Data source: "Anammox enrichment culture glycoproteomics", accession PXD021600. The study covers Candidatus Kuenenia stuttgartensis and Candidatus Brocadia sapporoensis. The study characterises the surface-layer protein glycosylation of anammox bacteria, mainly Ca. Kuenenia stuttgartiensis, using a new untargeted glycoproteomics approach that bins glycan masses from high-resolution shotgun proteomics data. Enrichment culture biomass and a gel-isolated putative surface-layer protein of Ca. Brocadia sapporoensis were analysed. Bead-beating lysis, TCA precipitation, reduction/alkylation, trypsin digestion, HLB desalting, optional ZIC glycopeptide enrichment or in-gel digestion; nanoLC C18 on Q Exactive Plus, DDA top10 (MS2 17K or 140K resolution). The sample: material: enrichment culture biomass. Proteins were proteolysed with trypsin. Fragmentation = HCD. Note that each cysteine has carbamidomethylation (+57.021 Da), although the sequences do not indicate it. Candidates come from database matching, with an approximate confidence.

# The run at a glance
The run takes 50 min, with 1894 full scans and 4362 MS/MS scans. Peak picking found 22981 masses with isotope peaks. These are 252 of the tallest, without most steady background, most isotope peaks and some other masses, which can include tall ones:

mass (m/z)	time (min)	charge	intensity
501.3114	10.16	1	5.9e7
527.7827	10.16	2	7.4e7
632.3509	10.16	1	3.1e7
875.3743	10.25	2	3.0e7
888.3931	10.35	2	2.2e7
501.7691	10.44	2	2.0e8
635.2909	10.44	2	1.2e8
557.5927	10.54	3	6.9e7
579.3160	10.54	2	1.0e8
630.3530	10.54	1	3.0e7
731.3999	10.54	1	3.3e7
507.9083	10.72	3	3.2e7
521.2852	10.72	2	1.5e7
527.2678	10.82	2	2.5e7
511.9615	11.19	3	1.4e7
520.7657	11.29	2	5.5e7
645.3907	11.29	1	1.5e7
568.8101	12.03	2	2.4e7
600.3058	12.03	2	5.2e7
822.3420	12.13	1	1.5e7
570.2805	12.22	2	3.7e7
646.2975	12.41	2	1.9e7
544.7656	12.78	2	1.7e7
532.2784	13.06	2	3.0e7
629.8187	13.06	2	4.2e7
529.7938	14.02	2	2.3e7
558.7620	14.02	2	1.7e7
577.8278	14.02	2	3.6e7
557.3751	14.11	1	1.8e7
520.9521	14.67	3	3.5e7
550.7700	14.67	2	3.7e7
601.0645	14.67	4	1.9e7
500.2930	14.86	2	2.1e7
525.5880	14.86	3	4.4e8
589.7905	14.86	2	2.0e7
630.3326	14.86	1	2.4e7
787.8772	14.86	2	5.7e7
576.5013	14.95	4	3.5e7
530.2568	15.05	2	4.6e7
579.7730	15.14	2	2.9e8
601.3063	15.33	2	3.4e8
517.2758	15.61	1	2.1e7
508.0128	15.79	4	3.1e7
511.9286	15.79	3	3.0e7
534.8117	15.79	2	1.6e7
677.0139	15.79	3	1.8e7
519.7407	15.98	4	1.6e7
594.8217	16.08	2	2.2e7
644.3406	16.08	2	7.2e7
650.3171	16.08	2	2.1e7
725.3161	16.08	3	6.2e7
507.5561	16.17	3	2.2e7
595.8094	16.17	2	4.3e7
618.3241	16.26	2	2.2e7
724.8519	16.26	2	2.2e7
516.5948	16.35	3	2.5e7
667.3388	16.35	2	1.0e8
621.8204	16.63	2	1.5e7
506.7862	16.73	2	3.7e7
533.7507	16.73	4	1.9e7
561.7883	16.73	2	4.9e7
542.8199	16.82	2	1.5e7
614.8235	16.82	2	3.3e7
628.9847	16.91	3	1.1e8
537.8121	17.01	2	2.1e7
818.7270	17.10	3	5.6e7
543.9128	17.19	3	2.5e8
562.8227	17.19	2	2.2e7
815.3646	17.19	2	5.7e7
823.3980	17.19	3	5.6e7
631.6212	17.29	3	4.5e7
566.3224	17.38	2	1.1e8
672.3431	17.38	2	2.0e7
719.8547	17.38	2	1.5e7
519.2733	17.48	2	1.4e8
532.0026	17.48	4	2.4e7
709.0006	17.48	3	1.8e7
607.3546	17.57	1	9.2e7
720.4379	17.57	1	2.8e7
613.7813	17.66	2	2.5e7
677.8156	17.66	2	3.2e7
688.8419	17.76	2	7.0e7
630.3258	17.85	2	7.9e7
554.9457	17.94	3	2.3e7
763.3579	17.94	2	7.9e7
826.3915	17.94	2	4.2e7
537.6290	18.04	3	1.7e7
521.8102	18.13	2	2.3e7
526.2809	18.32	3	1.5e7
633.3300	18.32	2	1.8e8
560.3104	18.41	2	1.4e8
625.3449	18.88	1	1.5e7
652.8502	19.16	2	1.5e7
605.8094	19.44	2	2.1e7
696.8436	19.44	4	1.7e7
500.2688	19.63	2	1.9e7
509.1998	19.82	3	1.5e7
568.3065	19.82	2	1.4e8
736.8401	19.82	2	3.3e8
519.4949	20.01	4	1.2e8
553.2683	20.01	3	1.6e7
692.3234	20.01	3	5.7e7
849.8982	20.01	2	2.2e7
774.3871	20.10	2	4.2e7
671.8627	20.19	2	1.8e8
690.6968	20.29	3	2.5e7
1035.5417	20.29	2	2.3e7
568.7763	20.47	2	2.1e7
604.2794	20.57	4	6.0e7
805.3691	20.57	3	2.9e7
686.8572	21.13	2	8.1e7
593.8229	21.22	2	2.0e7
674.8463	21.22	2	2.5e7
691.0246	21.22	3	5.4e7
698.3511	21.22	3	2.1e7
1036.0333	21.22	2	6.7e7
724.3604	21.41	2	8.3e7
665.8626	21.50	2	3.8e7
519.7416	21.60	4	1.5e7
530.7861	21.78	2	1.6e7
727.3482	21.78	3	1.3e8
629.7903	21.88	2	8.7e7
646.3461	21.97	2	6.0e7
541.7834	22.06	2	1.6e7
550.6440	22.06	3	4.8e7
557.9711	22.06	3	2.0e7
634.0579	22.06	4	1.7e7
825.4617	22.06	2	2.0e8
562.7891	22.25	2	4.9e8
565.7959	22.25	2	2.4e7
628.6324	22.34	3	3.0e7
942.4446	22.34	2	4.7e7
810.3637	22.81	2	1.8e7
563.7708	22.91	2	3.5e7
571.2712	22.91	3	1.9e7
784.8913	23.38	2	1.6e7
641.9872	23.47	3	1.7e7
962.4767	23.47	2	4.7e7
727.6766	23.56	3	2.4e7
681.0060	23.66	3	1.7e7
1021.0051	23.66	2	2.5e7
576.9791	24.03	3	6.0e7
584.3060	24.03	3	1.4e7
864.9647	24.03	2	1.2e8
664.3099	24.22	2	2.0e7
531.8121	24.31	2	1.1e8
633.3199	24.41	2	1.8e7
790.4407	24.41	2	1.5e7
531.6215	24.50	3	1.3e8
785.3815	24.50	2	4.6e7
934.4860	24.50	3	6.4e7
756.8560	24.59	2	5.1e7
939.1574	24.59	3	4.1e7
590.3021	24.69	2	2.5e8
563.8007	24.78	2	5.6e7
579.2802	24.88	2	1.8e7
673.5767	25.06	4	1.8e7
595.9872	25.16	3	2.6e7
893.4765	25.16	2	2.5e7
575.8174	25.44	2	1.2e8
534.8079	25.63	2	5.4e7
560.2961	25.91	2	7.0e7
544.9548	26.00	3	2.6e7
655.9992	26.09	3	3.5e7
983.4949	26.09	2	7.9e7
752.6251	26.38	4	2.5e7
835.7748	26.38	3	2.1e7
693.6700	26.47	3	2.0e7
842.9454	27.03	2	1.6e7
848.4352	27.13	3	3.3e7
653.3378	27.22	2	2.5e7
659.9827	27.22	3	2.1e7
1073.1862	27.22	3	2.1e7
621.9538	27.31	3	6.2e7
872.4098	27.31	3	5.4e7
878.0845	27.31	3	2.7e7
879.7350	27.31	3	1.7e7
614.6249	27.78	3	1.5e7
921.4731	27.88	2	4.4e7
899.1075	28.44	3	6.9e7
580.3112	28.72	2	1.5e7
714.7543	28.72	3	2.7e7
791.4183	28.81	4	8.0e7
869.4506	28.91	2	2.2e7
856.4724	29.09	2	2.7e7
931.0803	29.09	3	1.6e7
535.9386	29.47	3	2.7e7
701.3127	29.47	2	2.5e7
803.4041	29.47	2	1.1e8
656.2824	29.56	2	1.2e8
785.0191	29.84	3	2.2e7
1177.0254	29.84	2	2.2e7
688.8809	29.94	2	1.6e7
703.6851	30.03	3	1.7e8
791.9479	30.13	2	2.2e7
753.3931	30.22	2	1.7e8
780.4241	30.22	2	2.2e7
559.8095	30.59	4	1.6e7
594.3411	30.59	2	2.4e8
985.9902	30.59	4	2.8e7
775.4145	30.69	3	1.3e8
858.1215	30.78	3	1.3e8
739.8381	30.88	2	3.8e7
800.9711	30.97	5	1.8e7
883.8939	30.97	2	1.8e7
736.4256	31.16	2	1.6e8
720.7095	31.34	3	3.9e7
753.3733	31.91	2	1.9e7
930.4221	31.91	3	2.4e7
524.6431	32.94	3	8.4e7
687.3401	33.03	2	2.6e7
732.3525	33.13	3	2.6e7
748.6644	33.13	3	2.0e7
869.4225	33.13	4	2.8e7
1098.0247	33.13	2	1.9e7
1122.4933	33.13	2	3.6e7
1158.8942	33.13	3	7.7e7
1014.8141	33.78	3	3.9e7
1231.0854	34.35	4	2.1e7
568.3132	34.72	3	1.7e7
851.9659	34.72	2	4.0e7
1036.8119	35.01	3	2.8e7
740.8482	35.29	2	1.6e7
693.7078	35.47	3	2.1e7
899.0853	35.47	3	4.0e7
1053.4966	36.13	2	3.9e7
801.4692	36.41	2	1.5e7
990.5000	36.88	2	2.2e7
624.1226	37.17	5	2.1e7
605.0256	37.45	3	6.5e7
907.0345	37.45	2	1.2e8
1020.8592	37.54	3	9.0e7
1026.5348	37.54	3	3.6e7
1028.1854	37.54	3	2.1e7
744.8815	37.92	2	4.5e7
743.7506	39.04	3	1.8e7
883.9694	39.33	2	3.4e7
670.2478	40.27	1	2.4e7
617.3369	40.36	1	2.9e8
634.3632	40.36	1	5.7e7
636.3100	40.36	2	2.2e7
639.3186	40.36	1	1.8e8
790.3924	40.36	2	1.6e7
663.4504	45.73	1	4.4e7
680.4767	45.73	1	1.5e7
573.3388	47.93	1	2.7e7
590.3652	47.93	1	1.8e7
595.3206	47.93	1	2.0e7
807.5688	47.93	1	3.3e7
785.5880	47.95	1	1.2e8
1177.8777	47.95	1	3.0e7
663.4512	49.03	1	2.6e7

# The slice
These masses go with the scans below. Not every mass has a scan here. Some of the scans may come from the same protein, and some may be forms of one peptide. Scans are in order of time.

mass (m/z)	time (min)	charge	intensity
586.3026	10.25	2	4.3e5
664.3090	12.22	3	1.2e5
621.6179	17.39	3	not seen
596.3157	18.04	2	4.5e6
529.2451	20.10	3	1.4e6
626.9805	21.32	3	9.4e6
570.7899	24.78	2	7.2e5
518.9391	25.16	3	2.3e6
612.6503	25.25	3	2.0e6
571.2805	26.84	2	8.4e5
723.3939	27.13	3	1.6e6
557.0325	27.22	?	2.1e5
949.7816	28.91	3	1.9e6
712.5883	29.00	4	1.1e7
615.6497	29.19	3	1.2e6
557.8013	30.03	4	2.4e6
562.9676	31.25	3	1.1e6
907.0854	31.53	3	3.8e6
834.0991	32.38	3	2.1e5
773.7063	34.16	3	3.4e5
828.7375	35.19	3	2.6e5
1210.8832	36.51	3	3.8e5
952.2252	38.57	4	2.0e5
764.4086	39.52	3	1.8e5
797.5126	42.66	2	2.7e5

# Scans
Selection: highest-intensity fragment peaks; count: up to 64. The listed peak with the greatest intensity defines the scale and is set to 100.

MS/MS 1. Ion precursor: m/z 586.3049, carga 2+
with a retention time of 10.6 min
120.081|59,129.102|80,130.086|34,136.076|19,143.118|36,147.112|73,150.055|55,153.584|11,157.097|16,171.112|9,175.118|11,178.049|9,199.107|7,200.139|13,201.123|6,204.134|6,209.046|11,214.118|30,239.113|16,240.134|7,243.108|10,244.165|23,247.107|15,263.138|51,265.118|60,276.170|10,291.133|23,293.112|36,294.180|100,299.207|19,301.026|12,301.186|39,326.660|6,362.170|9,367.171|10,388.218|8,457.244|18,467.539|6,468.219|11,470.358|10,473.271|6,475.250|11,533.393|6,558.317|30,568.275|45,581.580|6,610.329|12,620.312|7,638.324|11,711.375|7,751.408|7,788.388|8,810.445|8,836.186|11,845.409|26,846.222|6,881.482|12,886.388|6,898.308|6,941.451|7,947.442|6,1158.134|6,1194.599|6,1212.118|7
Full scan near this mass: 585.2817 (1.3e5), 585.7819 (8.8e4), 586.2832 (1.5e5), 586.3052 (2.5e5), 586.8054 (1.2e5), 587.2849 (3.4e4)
Fragment matches: a2 129.102, y1-NH3 130.086, y1 147.112, b2 157.097, y2 204.134, b3 214.118, internal-GAN 243.108, y3 301.186, y4 388.218, y5-H2O 457.244, y5 475.250, y8 788.388, y9 845.409
Leading candidate: VGGIGANQSSPGK
Confidence: 99%
Source protein: GDP-L-fucose synthase (wcaG, Q1PYG4, Kuenenia stuttgartiensis)

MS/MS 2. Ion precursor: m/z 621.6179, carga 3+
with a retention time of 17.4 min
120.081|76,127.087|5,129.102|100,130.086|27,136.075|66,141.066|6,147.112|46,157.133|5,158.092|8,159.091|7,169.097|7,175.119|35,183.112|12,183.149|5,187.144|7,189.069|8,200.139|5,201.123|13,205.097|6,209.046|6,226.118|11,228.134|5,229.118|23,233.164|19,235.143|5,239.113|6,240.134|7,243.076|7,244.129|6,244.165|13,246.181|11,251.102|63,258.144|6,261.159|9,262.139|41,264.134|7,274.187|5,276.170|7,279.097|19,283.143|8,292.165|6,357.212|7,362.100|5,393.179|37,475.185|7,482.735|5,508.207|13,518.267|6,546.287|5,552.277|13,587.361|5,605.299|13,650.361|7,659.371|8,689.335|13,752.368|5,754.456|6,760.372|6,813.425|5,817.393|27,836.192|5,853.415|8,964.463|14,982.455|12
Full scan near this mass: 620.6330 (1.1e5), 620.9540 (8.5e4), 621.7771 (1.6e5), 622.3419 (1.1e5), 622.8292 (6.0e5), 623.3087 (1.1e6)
Fragment matches: imm. F 120.081, y1-H2O 129.102, y1-NH3 130.086, imm. Y 136.075, y1 147.112, b2-H2O 240.134, y2 244.165, b2 258.144, y5 546.287, y6 659.371
Leading candidate: KEYYFDNDELSNTPK
Confidence: 90%
Source protein: 3-keto-alpha-glucoside-1,2-lyase/3-keto-2-hydroxy-glucal hydratase domain-containing protein (kuste3741, Q1Q3B7, Kuenenia stuttgartiensis)

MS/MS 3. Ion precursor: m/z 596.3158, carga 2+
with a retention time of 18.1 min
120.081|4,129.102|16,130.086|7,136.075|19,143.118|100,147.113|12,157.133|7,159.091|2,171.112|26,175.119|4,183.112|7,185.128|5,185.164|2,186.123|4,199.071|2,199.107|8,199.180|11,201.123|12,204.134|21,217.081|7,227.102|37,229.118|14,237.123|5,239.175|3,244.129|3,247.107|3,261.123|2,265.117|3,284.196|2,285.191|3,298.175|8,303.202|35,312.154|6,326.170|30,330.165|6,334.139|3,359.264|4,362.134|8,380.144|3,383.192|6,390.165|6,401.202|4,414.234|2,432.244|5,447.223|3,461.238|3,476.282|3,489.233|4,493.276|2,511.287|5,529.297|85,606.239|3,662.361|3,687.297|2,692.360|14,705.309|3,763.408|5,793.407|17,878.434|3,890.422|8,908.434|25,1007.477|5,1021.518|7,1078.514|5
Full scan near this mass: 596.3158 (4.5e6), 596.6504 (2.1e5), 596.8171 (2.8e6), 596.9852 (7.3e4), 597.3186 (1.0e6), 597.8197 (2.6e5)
Fragment matches: y1-H2O 129.102, y1-NH3 130.086, imm. Y 136.075, a2 143.118, y1 147.113, b2 171.112, y2-H2O 186.123, internal-DT-H2O 199.071, internal-PE-CO 199.107, internal-ID-CO 201.123, y2 204.134, internal-DT 217.081, internal-PE 227.102, internal-ID 229.118, internal-TY-CO 237.123, internal-TY-H2O 247.107, internal-YP 261.123, internal-TY 265.117, b3 284.196, y3-H2O 285.191, y3 303.202, internal-IDT-H2O 312.154, internal-PEV 326.170, internal-IDT 330.165, internal-DTY-H2O 362.134, internal-DTY 380.144, internal-PEVG 383.192, internal-YPE 390.165, y4-H2O 414.234, y4 432.244, internal-YPEV 489.233, y5-H2O 511.287, y5 529.297, y6 692.360, y7 793.407, y8-H2O 890.422, y8 908.434, y9 1021.518
Leading candidate: GIIDTYPEVGK
Confidence: 99%
Source protein: Hemerythrin HHE cation binding domain protein (KsCSTR_40340, Q1Q7N9, Kuenenia stuttgartiensis)

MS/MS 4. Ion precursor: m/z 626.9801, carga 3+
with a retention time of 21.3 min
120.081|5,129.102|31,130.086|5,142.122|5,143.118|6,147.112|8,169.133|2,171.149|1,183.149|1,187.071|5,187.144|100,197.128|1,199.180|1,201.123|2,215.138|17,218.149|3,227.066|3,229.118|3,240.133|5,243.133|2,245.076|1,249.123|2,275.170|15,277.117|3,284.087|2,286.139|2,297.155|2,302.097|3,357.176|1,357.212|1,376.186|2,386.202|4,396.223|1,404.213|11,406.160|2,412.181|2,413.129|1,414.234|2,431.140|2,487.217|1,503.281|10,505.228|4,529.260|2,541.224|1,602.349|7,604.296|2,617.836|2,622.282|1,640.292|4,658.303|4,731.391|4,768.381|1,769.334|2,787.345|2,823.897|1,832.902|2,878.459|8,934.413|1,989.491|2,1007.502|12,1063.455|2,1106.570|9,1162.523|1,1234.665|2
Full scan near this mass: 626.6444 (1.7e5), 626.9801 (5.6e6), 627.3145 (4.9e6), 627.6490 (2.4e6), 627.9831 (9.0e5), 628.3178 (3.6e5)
Fragment matches: imm. F 120.081, y1-H2O 129.102, y1-NH3 130.086, y1 147.112, internal-GE 187.071, a2 187.144, b2-H2O 197.128, y2-NH3 201.123, b2 215.138, y2 218.149, internal-ED-H2O 227.066, internal-VE 229.118, internal-LE 243.133, internal-ED 245.076, internal-EF-CO 249.123, y3 275.170, internal-EF 277.117, internal-EDG-H2O 284.087, internal-VEG 286.139, internal-EDG 302.097, internal-VEGA 357.176, internal-EKV 357.212, internal-VEF 376.186, y4-H2O 386.202, y4 404.213, internal-EFE 406.160, internal-GEKV 414.234, internal-EDGE 431.140, y5 503.281, internal-VEFE 505.228, y6 602.349, y11++ 617.836, y7 731.391, y14++ 768.381, y15-H2O++ 823.897, y15++ 832.902, y8 878.459, y9-H2O 989.491, y9 1007.502, y10 1106.570, y11 1234.665
Leading candidate: TLEDGEKVEFEVVEGAK
Confidence: 99%
Source protein: Similar to Cold shock protein (CspB) (kustc0536, Q1PVN1, Kuenenia stuttgartiensis)

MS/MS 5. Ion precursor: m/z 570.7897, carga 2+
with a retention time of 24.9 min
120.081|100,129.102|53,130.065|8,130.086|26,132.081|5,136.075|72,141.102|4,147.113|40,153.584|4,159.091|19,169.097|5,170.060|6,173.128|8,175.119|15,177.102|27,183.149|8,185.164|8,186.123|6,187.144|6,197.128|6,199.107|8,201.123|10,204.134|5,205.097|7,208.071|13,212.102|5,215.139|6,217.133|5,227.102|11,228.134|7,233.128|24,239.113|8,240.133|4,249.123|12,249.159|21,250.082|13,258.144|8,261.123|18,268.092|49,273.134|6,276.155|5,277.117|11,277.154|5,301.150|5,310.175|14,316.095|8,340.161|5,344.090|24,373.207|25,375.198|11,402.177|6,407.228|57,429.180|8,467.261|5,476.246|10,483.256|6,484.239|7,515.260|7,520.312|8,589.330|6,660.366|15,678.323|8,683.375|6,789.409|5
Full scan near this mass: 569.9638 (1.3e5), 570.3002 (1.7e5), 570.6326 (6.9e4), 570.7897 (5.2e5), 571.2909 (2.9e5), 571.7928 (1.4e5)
Fragment matches: imm. F 120.081, y1-H2O 129.102, y1-NH3 130.086, y1 147.113, a2 177.102, y2-H2O 186.123, y2 204.134, b2 205.097, y3-NH3 301.150, y4 375.198, y5 476.246, y6 589.330, y7 660.366, y8 789.409
Leading candidate: GFFEALTGNGK
Confidence: 99%
Source protein: 3-keto-alpha-glucoside-1,2-lyase/3-keto-2-hydroxy-glucal hydratase domain-containing protein (kuste3741, Q1Q3B7, Kuenenia stuttgartiensis)

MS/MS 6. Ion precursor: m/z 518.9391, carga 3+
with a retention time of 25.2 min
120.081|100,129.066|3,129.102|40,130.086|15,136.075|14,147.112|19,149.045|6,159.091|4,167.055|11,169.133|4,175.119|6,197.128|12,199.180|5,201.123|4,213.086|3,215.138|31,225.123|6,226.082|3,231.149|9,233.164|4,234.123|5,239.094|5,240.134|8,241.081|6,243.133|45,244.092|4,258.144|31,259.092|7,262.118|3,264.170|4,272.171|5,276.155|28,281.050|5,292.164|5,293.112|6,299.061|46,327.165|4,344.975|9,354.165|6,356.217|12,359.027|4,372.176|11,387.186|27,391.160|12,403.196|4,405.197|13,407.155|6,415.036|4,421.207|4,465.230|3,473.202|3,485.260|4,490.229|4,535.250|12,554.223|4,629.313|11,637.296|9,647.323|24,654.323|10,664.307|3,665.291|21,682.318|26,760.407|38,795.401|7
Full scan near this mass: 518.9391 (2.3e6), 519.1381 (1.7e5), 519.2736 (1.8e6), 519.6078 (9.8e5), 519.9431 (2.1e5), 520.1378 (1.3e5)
Fragment matches: imm. F 120.081, y1-H2O 129.102, y1-NH3 130.086, imm. Y 136.075, y1 147.112, internal-IE-CO 215.138, internal-IE-H2O 225.123, internal-EN-H2O 226.082, internal-NF-CO 234.123, internal-EE-H2O 241.081, internal-IE 243.133, internal-EN 244.092, y2-H2O 258.144, internal-EE 259.092, internal-NF 262.118, a2 264.170, y2 276.155, b2 292.164, internal-YE 293.112, internal-ELE-H2O 354.165, internal-IIE 356.217, internal-ELE 372.176, y3-H2O 387.186, internal-ENF 391.160, b3-H2O 403.196, y3 405.197, internal-YEN 407.155, b3 421.207, internal-IELE 485.260, b4 535.250, internal-YENF 554.223, y5-H2O 629.313, y5 647.323, a5 654.323, b5-H2O 664.307, b5-NH3 665.291, b5 682.318, y6 760.407, b6 795.401
Leading candidate: KYENFIIELEEK
Confidence: 99%
Source protein: Hemerythrin HHE cation binding domain protein (KsCSTR_40340, Q1Q7N9, Kuenenia stuttgartiensis)

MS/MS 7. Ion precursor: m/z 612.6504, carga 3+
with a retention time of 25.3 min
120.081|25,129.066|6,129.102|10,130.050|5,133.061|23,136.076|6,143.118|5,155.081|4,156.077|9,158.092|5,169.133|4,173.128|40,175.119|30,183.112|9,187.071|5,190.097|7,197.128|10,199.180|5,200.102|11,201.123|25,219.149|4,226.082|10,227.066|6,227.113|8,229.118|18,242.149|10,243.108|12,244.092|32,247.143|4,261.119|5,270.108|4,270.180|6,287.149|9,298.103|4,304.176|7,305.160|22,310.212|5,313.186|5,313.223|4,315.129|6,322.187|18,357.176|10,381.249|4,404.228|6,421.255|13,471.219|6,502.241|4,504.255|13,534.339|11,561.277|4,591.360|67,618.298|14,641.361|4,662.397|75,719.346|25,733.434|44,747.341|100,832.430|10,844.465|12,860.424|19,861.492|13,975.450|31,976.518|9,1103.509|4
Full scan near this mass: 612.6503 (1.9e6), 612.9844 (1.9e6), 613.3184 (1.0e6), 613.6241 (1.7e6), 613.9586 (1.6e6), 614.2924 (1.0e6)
Fragment matches: imm. F 120.081, internal-AG 129.066, y1-NH3 158.092, y1 175.119, internal-EG 187.071, internal-QA 200.102, internal-ID-CO 201.123, internal-VF-CO 219.149, internal-ID 229.118, internal-AGL 242.149, internal-DQ 244.092, internal-VF 247.143, internal-GLV 270.180, b2-NH3 287.149, b2 304.176, y2-NH3 305.160, internal-AAGL 313.186, internal-DQA 315.129, y2 322.187, internal-IDQ 357.176, y3-NH3 404.228, y3 421.255, b4 504.255, y4 534.339, b5 561.277, y5 591.360, b6 618.298, y6 662.397, a7 719.346, y7 733.434, b7 747.341, a8 832.430, y8-NH3 844.465, b8 860.424, y8 861.492, b9 975.450, y9 976.518, b10 1103.509
Leading candidate: FRAEGGEIDQAAGLVFR
Confidence: 99%
Source protein: 3-keto-alpha-glucoside-1,2-lyase/3-keto-2-hydroxy-glucal hydratase domain-containing protein (kuste3741, Q1Q3B7, Kuenenia stuttgartiensis)

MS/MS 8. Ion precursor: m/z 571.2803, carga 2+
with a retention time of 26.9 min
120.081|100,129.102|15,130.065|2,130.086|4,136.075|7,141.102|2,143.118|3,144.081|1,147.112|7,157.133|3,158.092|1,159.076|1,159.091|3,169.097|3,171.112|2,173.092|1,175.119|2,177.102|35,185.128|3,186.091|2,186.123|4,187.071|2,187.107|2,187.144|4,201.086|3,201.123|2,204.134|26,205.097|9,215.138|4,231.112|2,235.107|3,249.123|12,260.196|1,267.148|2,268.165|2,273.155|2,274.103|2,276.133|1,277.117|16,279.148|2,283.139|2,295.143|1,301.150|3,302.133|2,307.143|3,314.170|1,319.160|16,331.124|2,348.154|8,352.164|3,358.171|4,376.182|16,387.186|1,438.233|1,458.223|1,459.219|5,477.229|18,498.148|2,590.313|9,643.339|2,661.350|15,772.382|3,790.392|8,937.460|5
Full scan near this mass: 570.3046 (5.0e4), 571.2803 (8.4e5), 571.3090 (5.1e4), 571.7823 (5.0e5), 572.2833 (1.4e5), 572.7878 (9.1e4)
Against scan 5, this peptide measures about 0.98 Da heavier. Recurring here: that scan's b2, y1 and y2. Moved by the same mass: scan 5's y4 to 376.182, y5 to 477.229, y6 to 590.313, y7 to 661.350, y8 to 790.392.
Fragment matches: imm. F 120.081, y1-H2O 129.102, y1-NH3 130.086, y1 147.112, internal-AL-CO 157.133, internal-TG 159.076, internal-EA-CO 173.092, a2 177.102, internal-AL 185.128, y2-H2O 186.123, y2-NH3 187.107, internal-LT-CO 187.144, internal-EA 201.086, y2 204.134, b2 205.097, internal-LT 215.138, internal-FE-CO 249.123, internal-FF-CO 267.148, internal-TGN[+0.9840] 274.103, internal-FE 277.117, internal-FF 295.143, y3-H2O 301.150, y3-NH3 302.133, internal-EAL 314.170, y3 319.160, internal-TGN[+0.9840]G 331.124, internal-FEA 348.154, b3 352.164, y4-H2O 358.171, y4 376.182, y8-NH3++ 387.186, y5-H2O 459.219, y5 477.229, y6 590.313, y7-H2O 643.339, y7 661.350, y8-H2O 772.382, y8 790.392, y9 937.460
Leading candidate: GFFEALTGN[+0.9840]GK
Confidence: 99%
Source protein: 3-keto-alpha-glucoside-1,2-lyase/3-keto-2-hydroxy-glucal hydratase domain-containing protein (kuste3741, Q1Q3B7, Kuenenia stuttgartiensis)

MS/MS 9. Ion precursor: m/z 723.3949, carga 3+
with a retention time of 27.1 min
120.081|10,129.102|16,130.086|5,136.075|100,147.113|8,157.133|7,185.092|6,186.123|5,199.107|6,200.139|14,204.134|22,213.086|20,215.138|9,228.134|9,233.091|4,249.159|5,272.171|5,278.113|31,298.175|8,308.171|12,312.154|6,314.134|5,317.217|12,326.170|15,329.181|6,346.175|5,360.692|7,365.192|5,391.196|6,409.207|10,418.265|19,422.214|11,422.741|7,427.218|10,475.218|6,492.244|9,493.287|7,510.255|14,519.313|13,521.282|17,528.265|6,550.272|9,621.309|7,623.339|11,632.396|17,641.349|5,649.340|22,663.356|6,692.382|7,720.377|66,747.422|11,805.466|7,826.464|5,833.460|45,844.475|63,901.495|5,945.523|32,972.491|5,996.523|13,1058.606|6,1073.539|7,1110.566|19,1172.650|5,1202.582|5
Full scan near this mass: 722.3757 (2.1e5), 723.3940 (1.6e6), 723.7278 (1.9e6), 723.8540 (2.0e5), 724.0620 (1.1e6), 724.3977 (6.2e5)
Fragment matches: y1-H2O 129.102, y1-NH3 130.086, imm. Y 136.075, y1 147.113, internal-PD-CO 185.092, y2-H2O 186.123, internal-TP 199.107, internal-VQ-CO 200.139, y2 204.134, internal-PD 213.086, internal-IT 215.138, internal-VQ 228.134, internal-YN 278.113, b3 308.171, internal-TPD 314.134, y3 317.217, internal-PDL 326.170, internal-NIT 329.181, b8++ 360.692, b4 365.192, internal-LYN 391.196, y4 418.265, b5 422.214, y8++ 422.741, internal-ITPD 427.218, internal-YNIT 492.244, a6 493.287, y5 519.313, b6 521.282, internal-PDLTT 528.265, y6 632.396, internal-PDLTTL 641.349, b7 649.340, a8 692.382, b8 720.377, y7 747.422, a9 805.466, y8-H2O 826.464, b9 833.460, y8 844.475, y9 945.523, b10 996.523, y10 1058.606, b11 1110.566, y11 1172.650
Leading candidate: VAHGGVQALYNITPDLTTLGK
Confidence: 99%
Source protein: Glutamate-1-semialdehyde 2,1-aminomutase (hemL, Q1Q3G1, Kuenenia stuttgartiensis)

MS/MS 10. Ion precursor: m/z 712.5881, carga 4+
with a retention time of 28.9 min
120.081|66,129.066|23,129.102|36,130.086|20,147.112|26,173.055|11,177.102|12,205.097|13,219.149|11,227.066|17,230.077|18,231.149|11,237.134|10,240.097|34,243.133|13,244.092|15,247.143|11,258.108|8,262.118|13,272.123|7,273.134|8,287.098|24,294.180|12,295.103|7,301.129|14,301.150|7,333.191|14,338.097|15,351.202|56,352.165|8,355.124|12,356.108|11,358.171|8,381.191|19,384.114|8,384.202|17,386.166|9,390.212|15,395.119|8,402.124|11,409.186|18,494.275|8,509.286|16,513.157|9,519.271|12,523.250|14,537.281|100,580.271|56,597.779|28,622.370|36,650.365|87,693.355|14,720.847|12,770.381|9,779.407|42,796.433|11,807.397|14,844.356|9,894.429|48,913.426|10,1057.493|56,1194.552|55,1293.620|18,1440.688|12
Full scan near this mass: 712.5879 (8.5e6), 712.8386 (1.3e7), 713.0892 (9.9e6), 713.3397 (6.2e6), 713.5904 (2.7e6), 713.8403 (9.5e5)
Fragment matches: imm. F 120.081, y1-H2O 129.102, y1-NH3 130.086, y1 147.112, internal-DG 173.055, internal-GF-CO 177.102, internal-GF 205.097, internal-VF-CO 219.149, internal-DGG 230.077, internal-VH 237.134, internal-EQ-H2O 240.097, internal-IE 243.133, internal-QD 244.092, internal-VF 247.143, internal-EQ 258.108, internal-GFG 262.118, internal-GDV 272.123, internal-HY-CO 273.134, internal-DGGG 287.098, y2 294.180, internal-HY 301.129, b3 333.191, y3 351.202, internal-FGF 352.165, internal-FVH 384.202, b4 390.212, internal-GFGF 409.186, a5 509.286, b5-H2O 519.271, y5 523.250, b5 537.281, y6 580.271, y11++ 597.779, a6 622.370, b6 650.365, y7 693.355, y13++ 720.847, y14++ 770.381, b7 779.407, y8 807.397, y9 894.429, y18++ 913.426, y10 1057.493, y11 1194.552, y12 1293.620, y13 1440.688
Leading candidate: KGFGFIEQDGGGDVFVHYSNIGGDGFK
Confidence: 99%
Source protein: Similar to Cold shock protein (CspB) (kustc0536, Q1PVN1, Kuenenia stuttgartiensis)

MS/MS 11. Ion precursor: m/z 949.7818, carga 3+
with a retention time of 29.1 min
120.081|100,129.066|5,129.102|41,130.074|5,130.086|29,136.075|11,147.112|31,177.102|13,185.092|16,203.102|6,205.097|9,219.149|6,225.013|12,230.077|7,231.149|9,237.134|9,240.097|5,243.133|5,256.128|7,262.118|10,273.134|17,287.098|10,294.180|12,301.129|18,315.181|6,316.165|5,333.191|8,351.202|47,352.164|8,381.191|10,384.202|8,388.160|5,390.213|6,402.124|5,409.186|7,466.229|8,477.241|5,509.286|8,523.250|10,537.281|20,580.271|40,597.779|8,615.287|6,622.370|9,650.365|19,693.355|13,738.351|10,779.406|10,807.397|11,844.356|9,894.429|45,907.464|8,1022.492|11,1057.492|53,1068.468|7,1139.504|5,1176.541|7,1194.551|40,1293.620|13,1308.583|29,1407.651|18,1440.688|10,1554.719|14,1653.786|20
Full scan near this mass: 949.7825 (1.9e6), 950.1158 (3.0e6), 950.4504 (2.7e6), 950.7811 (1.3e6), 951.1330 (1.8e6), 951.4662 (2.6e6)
Same neutral mass as scan 10, in a different charge state and at about the same time. The peaks in common include scan 10's y7, y8, y9, y10, y11, y11++, y12 and y13.
Fragment matches: imm. F 120.081, y1-H2O 129.102, y1-NH3 130.086, imm. Y 136.075, y1 147.112, internal-GF-CO 177.102, internal-GF 205.097, internal-DGG 230.077, internal-VH 237.134, internal-IE 243.133, internal-GFG 262.118, internal-HY-CO 273.134, internal-DGGG 287.098, y2 294.180, internal-HY 301.129, b3-H2O 315.181, b3-NH3 316.165, b3 333.191, y3 351.202, internal-FGF 352.164, internal-FVH 384.202, internal-HYS 388.160, b4 390.213, internal-GFGF 409.186, y4 466.229, a5 509.286, y5 523.250, b5 537.281, y6 580.271, y11++ 597.779, a6 622.370, b6 650.365, y7 693.355, b7 779.406, y8 807.397, y9 894.429, b8 907.464, b9 1022.492, y10 1057.492, y11 1194.551, y12 1293.620, b13 1308.583, b14 1407.651, y13 1440.688, b15 1554.719, b16 1653.786
Leading candidate: KGFGFIEQDGGGDVFVHYSNIGGDGFK
Confidence: 99%
Source protein: Similar to Cold shock protein (CspB) (kustc0536, Q1PVN1, Kuenenia stuttgartiensis)

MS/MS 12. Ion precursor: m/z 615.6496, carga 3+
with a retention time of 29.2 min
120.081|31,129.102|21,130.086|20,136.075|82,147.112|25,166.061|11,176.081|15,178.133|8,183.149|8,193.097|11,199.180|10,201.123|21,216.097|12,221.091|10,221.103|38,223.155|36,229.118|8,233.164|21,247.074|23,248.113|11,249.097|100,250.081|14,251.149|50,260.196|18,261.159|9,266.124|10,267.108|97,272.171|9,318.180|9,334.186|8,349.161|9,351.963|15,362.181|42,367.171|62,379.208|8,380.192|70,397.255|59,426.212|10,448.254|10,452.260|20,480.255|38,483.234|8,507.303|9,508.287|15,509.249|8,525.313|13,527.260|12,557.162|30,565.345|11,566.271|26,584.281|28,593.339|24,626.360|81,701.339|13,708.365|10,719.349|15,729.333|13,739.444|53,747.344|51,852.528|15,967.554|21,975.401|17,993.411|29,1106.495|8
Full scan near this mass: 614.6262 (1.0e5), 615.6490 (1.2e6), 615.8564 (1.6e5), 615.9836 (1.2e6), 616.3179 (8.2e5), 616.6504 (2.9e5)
Fragment matches: imm. F 120.081, y1-H2O 129.102, y1-NH3 130.086, imm. Y 136.075, y1 147.112, internal-GY-CO 193.097, internal-DL-CO 201.123, internal-GY 221.091, internal-HL-CO 223.155, internal-DL 229.118, internal-LF-CO 233.164, internal-MD 247.074, b2-H2O 249.097, internal-HL 251.149, y2 260.196, internal-LF 261.159, internal-QH 266.124, b2 267.108, internal-LFG 318.180, internal-TQH-H2O 349.161, b3-H2O 362.181, internal-TQH 367.171, internal-QHI 379.208, b3 380.192, y3 397.255, internal-LTQH 480.255, y4-H2O 507.303, y4-NH3 508.287, b4-H2O 509.249, y4 525.313, b4 527.260, b5-H2O 566.271, b5 584.281, y5 626.360, a6 719.349, b6-H2O 729.333, y6 739.444, b6 747.344, y7 852.528, y8 967.554, b8-H2O 975.401, b8 993.411, b9 1106.495
Leading candidate: EHLFGYMDLLTQHIK
Confidence: 99%
Source protein: Hemerythrin HHE cation binding domain protein (KsCSTR_40340, Q1Q7N9, Kuenenia stuttgartiensis)

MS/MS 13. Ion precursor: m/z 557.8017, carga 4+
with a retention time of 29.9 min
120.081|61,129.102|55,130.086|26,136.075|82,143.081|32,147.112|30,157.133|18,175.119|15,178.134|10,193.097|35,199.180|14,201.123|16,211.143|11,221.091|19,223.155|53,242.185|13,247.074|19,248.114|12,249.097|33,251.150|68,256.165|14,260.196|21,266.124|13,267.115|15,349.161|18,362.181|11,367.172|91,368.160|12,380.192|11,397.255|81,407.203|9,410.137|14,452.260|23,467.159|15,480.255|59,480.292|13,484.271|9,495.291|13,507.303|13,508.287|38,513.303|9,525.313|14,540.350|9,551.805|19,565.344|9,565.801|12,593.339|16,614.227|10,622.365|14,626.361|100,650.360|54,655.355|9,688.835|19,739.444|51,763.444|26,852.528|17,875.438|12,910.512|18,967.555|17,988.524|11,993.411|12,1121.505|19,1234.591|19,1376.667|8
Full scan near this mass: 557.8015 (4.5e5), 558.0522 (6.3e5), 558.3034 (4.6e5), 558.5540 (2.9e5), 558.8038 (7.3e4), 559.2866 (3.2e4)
Against scan 12, this peptide measures about 383.25 Da heavier. Shared peaks include scan 12's y1, y2, y3, y4, y5, y6 and y7. Moved by the same mass: that scan's b2 to 650.360 (b6 here), b3 to 763.444 (b7 here), b4 to 910.512 (b8 here), b8 to 1376.667 (b12 here).
Fragment matches: imm. F 120.081, y1-H2O 129.102, y1-NH3 130.086, imm. Y 136.075, b2 143.081, y1 147.112, internal-GY-CO 193.097, internal-GY 221.091, internal-HL-CO 223.155, y2-H2O 242.185, internal-MD 247.074, internal-HL 251.150, b3 256.165, y2 260.196, internal-QH 266.124, internal-TQH-H2O 349.161, internal-EHL-H2O 362.181, internal-TQH 367.172, internal-FGY 368.160, internal-EHL 380.192, y3 397.255, internal-YMD 410.137, internal-GYMD 467.159, internal-LTQH 480.255, b9++ 484.271, b5-H2O 495.291, y4-H2O 507.303, y4-NH3 508.287, b5 513.303, y4 525.313, b10++ 565.801, a6 622.365, y5 626.361, b6 650.360, b12++ 688.835, y6 739.444, b7 763.444, y7 852.528, b8 910.512, b12 1376.667
Leading candidate: AAIKEHLFGYMDLLTQHIK
Confidence: 99%
Source protein: Hemerythrin HHE cation binding domain protein (KsCSTR_40340, Q1Q7N9, Kuenenia stuttgartiensis)

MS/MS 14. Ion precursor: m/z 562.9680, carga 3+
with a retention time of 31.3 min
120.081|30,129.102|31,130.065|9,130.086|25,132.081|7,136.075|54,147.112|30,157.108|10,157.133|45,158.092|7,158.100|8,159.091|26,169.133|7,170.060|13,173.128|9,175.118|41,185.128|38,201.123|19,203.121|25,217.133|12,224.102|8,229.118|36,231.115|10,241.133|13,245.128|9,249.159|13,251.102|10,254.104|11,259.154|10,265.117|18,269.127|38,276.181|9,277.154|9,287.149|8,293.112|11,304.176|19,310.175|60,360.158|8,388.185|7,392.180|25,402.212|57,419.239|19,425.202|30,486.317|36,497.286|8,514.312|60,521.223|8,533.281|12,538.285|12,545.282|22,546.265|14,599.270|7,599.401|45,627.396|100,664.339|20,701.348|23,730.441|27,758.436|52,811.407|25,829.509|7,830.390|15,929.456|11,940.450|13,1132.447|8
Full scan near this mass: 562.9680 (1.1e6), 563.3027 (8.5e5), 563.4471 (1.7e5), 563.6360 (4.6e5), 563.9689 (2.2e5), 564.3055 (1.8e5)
Fragment matches: imm. F 120.081, y1-H2O 129.102, y1-NH3 130.086, imm. Y 136.075, y1 147.112, a2 276.181, b2-NH3 287.149, b2 304.176, y2 310.175, internal-MVE 360.158, internal-VEY 392.180, y3 425.202, a4 486.317, b4-NH3 497.286, b4 514.312, internal-EYID 521.223, y4 538.285, a5 599.401, b5 627.396, y5 701.348, a6 730.441, b6 758.436, y6 830.390, y7 929.456
Leading candidate: RFPLLMVEYIDYK
Confidence: 99%
Source protein: 3-keto-alpha-glucoside-1,2-lyase/3-keto-2-hydroxy-glucal hydratase domain-containing protein (kuste3741, Q1Q3B7, Kuenenia stuttgartiensis)

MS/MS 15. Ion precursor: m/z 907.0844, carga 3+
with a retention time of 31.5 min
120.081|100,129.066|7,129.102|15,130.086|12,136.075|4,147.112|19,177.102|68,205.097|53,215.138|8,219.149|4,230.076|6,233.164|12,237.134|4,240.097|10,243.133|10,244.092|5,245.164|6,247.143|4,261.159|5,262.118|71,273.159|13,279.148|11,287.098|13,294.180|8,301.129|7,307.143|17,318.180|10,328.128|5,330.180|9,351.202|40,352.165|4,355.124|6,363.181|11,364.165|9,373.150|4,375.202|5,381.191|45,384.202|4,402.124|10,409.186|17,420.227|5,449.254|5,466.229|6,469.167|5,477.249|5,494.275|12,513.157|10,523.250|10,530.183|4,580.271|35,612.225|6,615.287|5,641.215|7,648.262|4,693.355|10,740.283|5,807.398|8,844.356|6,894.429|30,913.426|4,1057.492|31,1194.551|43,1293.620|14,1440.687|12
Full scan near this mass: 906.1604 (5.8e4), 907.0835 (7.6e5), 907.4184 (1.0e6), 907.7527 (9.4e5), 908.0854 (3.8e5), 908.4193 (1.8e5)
Relative to scan 10, this peptide measures about 128.09 Da lighter. The peaks in common include scan 10's y6, y7, y8, y9, y10, y11, y12 and y13. Moved by the same mass: that scan's b3 to 205.097 (b2 here), b4 to 262.118 (b3 here), b5 to 409.186 (b4 here).
Fragment matches: imm. F 120.081, y1-H2O 129.102, y1-NH3 130.086, imm. Y 136.075, y1 147.112, a2 177.102, b2 205.097, internal-IE-CO 215.138, internal-VF-CO 219.149, internal-DGG 230.076, internal-FI-CO 233.164, internal-VH 237.134, internal-IE 243.133, internal-QD 244.092, internal-VF 247.143, internal-FI 261.159, b3 262.118, internal-DGGG 287.098, y2 294.180, internal-HY 301.129, internal-GFI 318.180, y3 351.202, internal-FGF 352.165, a4 381.191, internal-FVH 384.202, b4 409.186, y4 466.229, y5 523.250, y6 580.271, y7 693.355, y8 807.398, y9 894.429, y10 1057.492, y11 1194.551, y12 1293.620, y13 1440.687
Leading candidate: GFGFIEQDGGGDVFVHYSNIGGDGFK
Confidence: 99%
Source protein: Similar to Cold shock protein (CspB) (kustc0536, Q1PVN1, Kuenenia stuttgartiensis)

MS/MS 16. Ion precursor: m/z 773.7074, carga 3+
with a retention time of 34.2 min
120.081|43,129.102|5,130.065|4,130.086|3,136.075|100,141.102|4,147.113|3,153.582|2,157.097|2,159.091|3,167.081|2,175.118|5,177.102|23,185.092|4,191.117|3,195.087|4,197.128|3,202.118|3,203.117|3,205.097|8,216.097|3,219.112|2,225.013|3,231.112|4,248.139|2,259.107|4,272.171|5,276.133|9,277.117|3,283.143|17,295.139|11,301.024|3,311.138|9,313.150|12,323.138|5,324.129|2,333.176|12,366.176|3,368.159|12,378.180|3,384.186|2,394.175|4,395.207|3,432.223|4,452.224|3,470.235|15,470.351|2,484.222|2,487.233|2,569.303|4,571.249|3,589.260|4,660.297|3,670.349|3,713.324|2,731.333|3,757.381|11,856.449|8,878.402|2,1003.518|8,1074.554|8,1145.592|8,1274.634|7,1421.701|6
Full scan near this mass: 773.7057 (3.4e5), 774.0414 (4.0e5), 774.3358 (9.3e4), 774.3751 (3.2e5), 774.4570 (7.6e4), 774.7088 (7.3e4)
Fragment matches: imm. F 120.081, y1-H2O 129.102, y1-NH3 130.086, imm. Y 136.075, y1 147.113, internal-PS-CO 157.097, internal-PS-H2O 167.081, a2 177.102, internal-PS 185.092, internal-FA-CO 191.117, internal-HG 195.087, b2 205.097, internal-SQ 216.097, internal-FA 219.112, internal-QF-CO 248.139, internal-FE-H2O 259.107, internal-QF 276.133, internal-FE 277.117, internal-FY-CO 283.143, internal-PSQ-H2O 295.139, internal-FY 311.138, internal-PSQ 313.150, internal-HGE 324.129, y3 333.176, b3 368.159, internal-APSQ 384.186, y4-H2O 452.224, y4 470.235, y5 569.303, internal-PSQFE 589.260, internal-PSQFEA 660.297, y6 670.349, y7 757.381, y8 856.449, y9 1003.518, y10 1074.554, y11 1145.592, y12 1274.634, y13 1421.701
Leading candidate: GFYFAPSQFEAAFVSTVHGEK
Confidence: 99%
Source protein: Glutamate-1-semialdehyde 2,1-aminomutase (hemL, Q1Q3G1, Kuenenia stuttgartiensis)

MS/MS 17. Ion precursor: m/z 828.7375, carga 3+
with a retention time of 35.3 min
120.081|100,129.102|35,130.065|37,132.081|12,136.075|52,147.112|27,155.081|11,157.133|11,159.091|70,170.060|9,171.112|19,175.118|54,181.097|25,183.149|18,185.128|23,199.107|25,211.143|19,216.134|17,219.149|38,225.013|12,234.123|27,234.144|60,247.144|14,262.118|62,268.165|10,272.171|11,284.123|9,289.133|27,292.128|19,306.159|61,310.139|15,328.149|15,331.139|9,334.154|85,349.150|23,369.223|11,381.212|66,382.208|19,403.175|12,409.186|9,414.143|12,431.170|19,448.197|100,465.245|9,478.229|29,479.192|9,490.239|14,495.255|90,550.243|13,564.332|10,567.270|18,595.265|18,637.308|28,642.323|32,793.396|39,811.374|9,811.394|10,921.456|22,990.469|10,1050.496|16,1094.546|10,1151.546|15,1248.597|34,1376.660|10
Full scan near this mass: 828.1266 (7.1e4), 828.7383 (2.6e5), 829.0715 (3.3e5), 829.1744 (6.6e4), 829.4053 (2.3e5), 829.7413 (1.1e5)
Fragment matches: imm. F 120.081, imm. W 159.091, y1 175.118, a2 219.149, b2 247.144, internal-PGL 268.165, internal-PTE-H2O 310.139, internal-PTE 328.149, internal-PGLN 382.208, y3 490.239, y9-H2O++ 567.270, y4 637.308, y6 793.396, y7 921.456, y8 1050.496, y9 1151.546, y10 1248.597, y12 1376.660
Leading candidate: VFPGLNTTFMGAPTEQGVFWER
Confidence: 90%
Source protein: Methylene-tetrahydrofolate reductase C-terminal-like domain-containing protein (KsCSTR_01050, A0A6G7GJG2, Kuenenia stuttgartiensis)

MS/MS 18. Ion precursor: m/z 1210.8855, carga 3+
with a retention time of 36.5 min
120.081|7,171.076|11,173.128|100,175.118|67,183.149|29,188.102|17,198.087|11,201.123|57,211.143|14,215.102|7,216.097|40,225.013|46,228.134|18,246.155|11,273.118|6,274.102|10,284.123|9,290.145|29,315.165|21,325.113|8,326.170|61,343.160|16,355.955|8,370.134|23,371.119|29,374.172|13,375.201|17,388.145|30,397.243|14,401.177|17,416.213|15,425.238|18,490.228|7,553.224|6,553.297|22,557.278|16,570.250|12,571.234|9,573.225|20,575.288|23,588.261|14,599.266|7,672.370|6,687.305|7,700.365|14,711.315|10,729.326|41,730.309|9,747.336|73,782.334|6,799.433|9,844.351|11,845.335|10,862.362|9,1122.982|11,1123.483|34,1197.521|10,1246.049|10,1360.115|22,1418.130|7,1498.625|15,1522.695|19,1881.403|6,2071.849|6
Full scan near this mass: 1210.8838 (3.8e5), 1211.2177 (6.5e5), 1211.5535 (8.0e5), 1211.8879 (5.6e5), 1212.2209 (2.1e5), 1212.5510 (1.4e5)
Fragment matches: no ion series assigned
Leading candidate: no confident match

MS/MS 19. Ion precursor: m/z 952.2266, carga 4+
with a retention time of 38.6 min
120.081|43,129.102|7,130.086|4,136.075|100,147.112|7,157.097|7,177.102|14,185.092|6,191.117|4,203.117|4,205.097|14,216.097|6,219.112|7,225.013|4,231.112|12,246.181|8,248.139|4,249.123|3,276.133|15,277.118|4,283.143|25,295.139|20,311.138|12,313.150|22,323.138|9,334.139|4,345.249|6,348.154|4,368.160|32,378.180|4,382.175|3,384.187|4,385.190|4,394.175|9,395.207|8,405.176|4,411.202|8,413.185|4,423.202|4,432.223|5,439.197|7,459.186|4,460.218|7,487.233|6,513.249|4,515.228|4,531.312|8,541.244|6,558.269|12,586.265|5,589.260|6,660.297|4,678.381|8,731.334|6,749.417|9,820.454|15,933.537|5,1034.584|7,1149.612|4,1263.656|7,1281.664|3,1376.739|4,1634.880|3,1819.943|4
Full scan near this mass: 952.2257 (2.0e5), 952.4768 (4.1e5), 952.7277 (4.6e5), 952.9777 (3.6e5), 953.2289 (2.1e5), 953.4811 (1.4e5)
Against scan 16, this peptide measures about 1486.78 Da heavier. The peaks in common include that scan's b2, b3 and y1. Shifted by that mass: that scan's y3 to 1819.943 (y17 here).
Fragment matches: imm. F 120.081, y1-H2O 129.102, y1-NH3 130.086, imm. Y 136.075, y1 147.112, internal-PS-CO 157.097, a2 177.102, internal-PS 185.092, internal-FA-CO 191.117, b2 205.097, internal-SQ 216.097, internal-FA 219.112, y2 246.181, internal-QF-CO 248.139, internal-FE-CO 249.123, internal-QF 276.133, internal-FE 277.118, internal-FY-CO 283.143, internal-PSQ-H2O 295.139, internal-FY 311.138, internal-PSQ 313.150, internal-FGE 334.139, y3 345.249, internal-FEA 348.154, b3 368.160, internal-YFA 382.175, internal-APSQ 384.187, internal-QFE 405.176, internal-PSQF 460.218, a4 487.233, b4 515.228, y5 531.312, a5 558.269, b5 586.265, internal-PSQFE 589.260, internal-PSQFEA 660.297, y6 678.381, y7 749.417, y8 820.454, y9 933.537, y10 1034.584, y11 1149.612, y12 1263.656, y13 1376.739, y17 1819.943
Leading candidate: GFYFAPSQFEAAFVSTVHGEKEINDTIAAFGEVVK
Confidence: 99%
Source protein: Glutamate-1-semialdehyde 2,1-aminomutase (hemL, Q1Q3G1, Kuenenia stuttgartiensis)

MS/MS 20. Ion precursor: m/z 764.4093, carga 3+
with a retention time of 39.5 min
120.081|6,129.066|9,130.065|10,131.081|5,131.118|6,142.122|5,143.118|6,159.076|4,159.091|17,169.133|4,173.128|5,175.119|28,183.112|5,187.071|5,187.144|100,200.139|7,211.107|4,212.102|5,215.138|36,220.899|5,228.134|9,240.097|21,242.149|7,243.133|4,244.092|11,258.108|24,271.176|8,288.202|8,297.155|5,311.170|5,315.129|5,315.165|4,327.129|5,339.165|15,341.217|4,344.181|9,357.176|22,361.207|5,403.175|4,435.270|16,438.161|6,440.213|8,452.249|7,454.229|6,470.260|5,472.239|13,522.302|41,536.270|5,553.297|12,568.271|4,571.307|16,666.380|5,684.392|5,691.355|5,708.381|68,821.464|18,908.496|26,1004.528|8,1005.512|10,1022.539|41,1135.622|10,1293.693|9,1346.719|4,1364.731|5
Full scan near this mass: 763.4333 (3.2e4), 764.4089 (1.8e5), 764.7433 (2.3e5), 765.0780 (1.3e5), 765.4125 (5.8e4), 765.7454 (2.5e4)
Fragment matches: imm. F 120.081, internal-AG 129.066, internal-GT-CO 131.081, internal-GT 159.076, imm. W 159.091, y1 175.119, internal-DA 187.071, a2 187.144, internal-QV-CO 200.139, b2 215.138, internal-QV 228.134, internal-EQ-H2O 240.097, internal-LQ 242.149, internal-IE 243.133, internal-QD 244.092, internal-EQ 258.108, y2-NH3 271.176, y2 288.202, internal-LNS-H2O 297.155, internal-QDA 315.129, internal-LNS 315.165, internal-EQV-H2O 339.165, internal-QVL 341.217, b3 344.181, internal-EQV 357.176, y3 435.270, b4-H2O 454.229, internal-IEQV 470.260, b4 472.239, y4 522.302, b5-H2O 553.297, b5 571.307, b6-H2O 666.380, b6 684.392, y5-NH3 691.355, y5 708.381, y6 821.464, y7 908.496, y8-H2O 1004.528, y8-NH3 1005.512, y8 1022.539, y9 1135.622, y11 1293.693, y12-H2O 1346.719, y12 1364.731
Leading candidate: TIEQVLQDAGTLNSIWSFLR
Confidence: 90%
Source protein: Uncharacterized protein (KsCSTR_00850, Q1PV63, Kuenenia stuttgartiensis)

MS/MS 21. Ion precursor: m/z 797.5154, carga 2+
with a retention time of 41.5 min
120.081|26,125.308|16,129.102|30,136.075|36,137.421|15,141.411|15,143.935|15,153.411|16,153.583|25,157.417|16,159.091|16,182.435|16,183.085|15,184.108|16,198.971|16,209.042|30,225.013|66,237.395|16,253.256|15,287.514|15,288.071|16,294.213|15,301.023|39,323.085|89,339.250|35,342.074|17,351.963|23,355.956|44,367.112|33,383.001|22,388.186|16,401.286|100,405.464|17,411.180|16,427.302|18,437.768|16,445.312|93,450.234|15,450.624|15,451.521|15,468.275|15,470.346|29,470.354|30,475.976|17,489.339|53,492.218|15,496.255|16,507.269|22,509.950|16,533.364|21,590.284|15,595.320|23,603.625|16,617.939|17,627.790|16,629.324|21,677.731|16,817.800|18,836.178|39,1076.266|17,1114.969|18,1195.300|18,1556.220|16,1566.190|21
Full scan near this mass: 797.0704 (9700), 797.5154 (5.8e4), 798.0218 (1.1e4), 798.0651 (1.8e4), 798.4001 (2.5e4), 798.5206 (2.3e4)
Fragment matches: no ion series assigned
Leading candidate: unknown

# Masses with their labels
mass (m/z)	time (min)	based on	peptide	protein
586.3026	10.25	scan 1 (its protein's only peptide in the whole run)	VGGIGANQSSPGK	wcaG (rests on one peptide)
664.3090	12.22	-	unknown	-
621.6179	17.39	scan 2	KEYYFDNDELSNTPK	3-keto-alpha-glucoside-1,2-lyase/3-keto-2-hydroxy-glucal hydratase domain-containing protein (Q1Q3B7)
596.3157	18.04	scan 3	GIIDTYPEVGK	Hemerythrin HHE cation binding domain protein (Q1Q7N9)
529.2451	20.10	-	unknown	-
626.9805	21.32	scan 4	TLEDGEKVEFEVVEGAK	Similar to Cold shock protein (CspB) (Q1PVN1)
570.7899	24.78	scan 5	GFFEALTGNGK	3-keto-alpha-glucoside-1,2-lyase/3-keto-2-hydroxy-glucal hydratase domain-containing protein (Q1Q3B7)
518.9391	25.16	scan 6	KYENFIIELEEK	Hemerythrin HHE cation binding domain protein (Q1Q7N9)
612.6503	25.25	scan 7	FRAEGGEIDQAAGLVFR	3-keto-alpha-glucoside-1,2-lyase/3-keto-2-hydroxy-glucal hydratase domain-containing protein (Q1Q3B7)
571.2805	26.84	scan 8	GFFEALTGN[+0.9840]GK	3-keto-alpha-glucoside-1,2-lyase/3-keto-2-hydroxy-glucal hydratase domain-containing protein (Q1Q3B7)
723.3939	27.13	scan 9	VAHGGVQALYNITPDLTTLGK	hemL
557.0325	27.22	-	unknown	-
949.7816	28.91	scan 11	KGFGFIEQDGGGDVFVHYSNIGGDGFK	Similar to Cold shock protein (CspB) (Q1PVN1)
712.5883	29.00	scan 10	KGFGFIEQDGGGDVFVHYSNIGGDGFK	Similar to Cold shock protein (CspB) (Q1PVN1)
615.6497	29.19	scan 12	EHLFGYMDLLTQHIK	Hemerythrin HHE cation binding domain protein (Q1Q7N9)
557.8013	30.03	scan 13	AAIKEHLFGYMDLLTQHIK	Hemerythrin HHE cation binding domain protein (Q1Q7N9)
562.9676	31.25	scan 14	RFPLLMVEYIDYK	3-keto-alpha-glucoside-1,2-lyase/3-keto-2-hydroxy-glucal hydratase domain-containing protein (Q1Q3B7)
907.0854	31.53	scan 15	GFGFIEQDGGGDVFVHYSNIGGDGFK	Similar to Cold shock protein (CspB) (Q1PVN1)
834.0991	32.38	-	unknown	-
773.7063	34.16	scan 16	GFYFAPSQFEAAFVSTVHGEK	hemL
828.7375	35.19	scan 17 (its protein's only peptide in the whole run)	VFPGLNTTFMGAPTEQGVFWER	Methylene-tetrahydrofolate reductase C-terminal-like domain-containing protein (A0A6G7GJG2) (rests on one peptide)
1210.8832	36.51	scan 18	unknown	-
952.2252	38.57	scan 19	GFYFAPSQFEAAFVSTVHGEKEINDTIAAFGEVVK	hemL
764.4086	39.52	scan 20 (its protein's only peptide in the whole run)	TIEQVLQDAGTLNSIWSFLR	Uncharacterized protein (Q1PV63) (rests on one peptide)
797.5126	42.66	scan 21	unknown	-

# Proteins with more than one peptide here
- Scans 2, 5, 7, 8 and 14: 4 peptides of 3-keto-alpha-glucoside-1,2-lyase/3-keto-2-hydroxy-glucal hydratase domain-containing protein (kuste3741, Q1Q3B7, Kuenenia stuttgartiensis). These scans cover residues 42-67, 97-109 and 117-133 of its 232 residues.
- Scans 3, 6, 12 and 13: 4 peptides of Hemerythrin HHE cation binding domain protein (KsCSTR_40340, Q1Q7N9, Kuenenia stuttgartiensis). These scans cover residues 11-21, 189-207 and 247-258 of its 265 residues.
- Scans 4, 10, 11 and 15: 3 peptides of Similar to Cold shock protein (CspB) (kustc0536, Q1PVN1, Kuenenia stuttgartiensis). These scans cover residues 24-67 of its 79 residues.
- Scans 9, 16 and 19: 3 peptides of Glutamate-1-semialdehyde 2,1-aminomutase (hemL, Q1Q3G1, Kuenenia stuttgartiensis). These scans cover residues 274-294 and 418-452 of its 454 residues.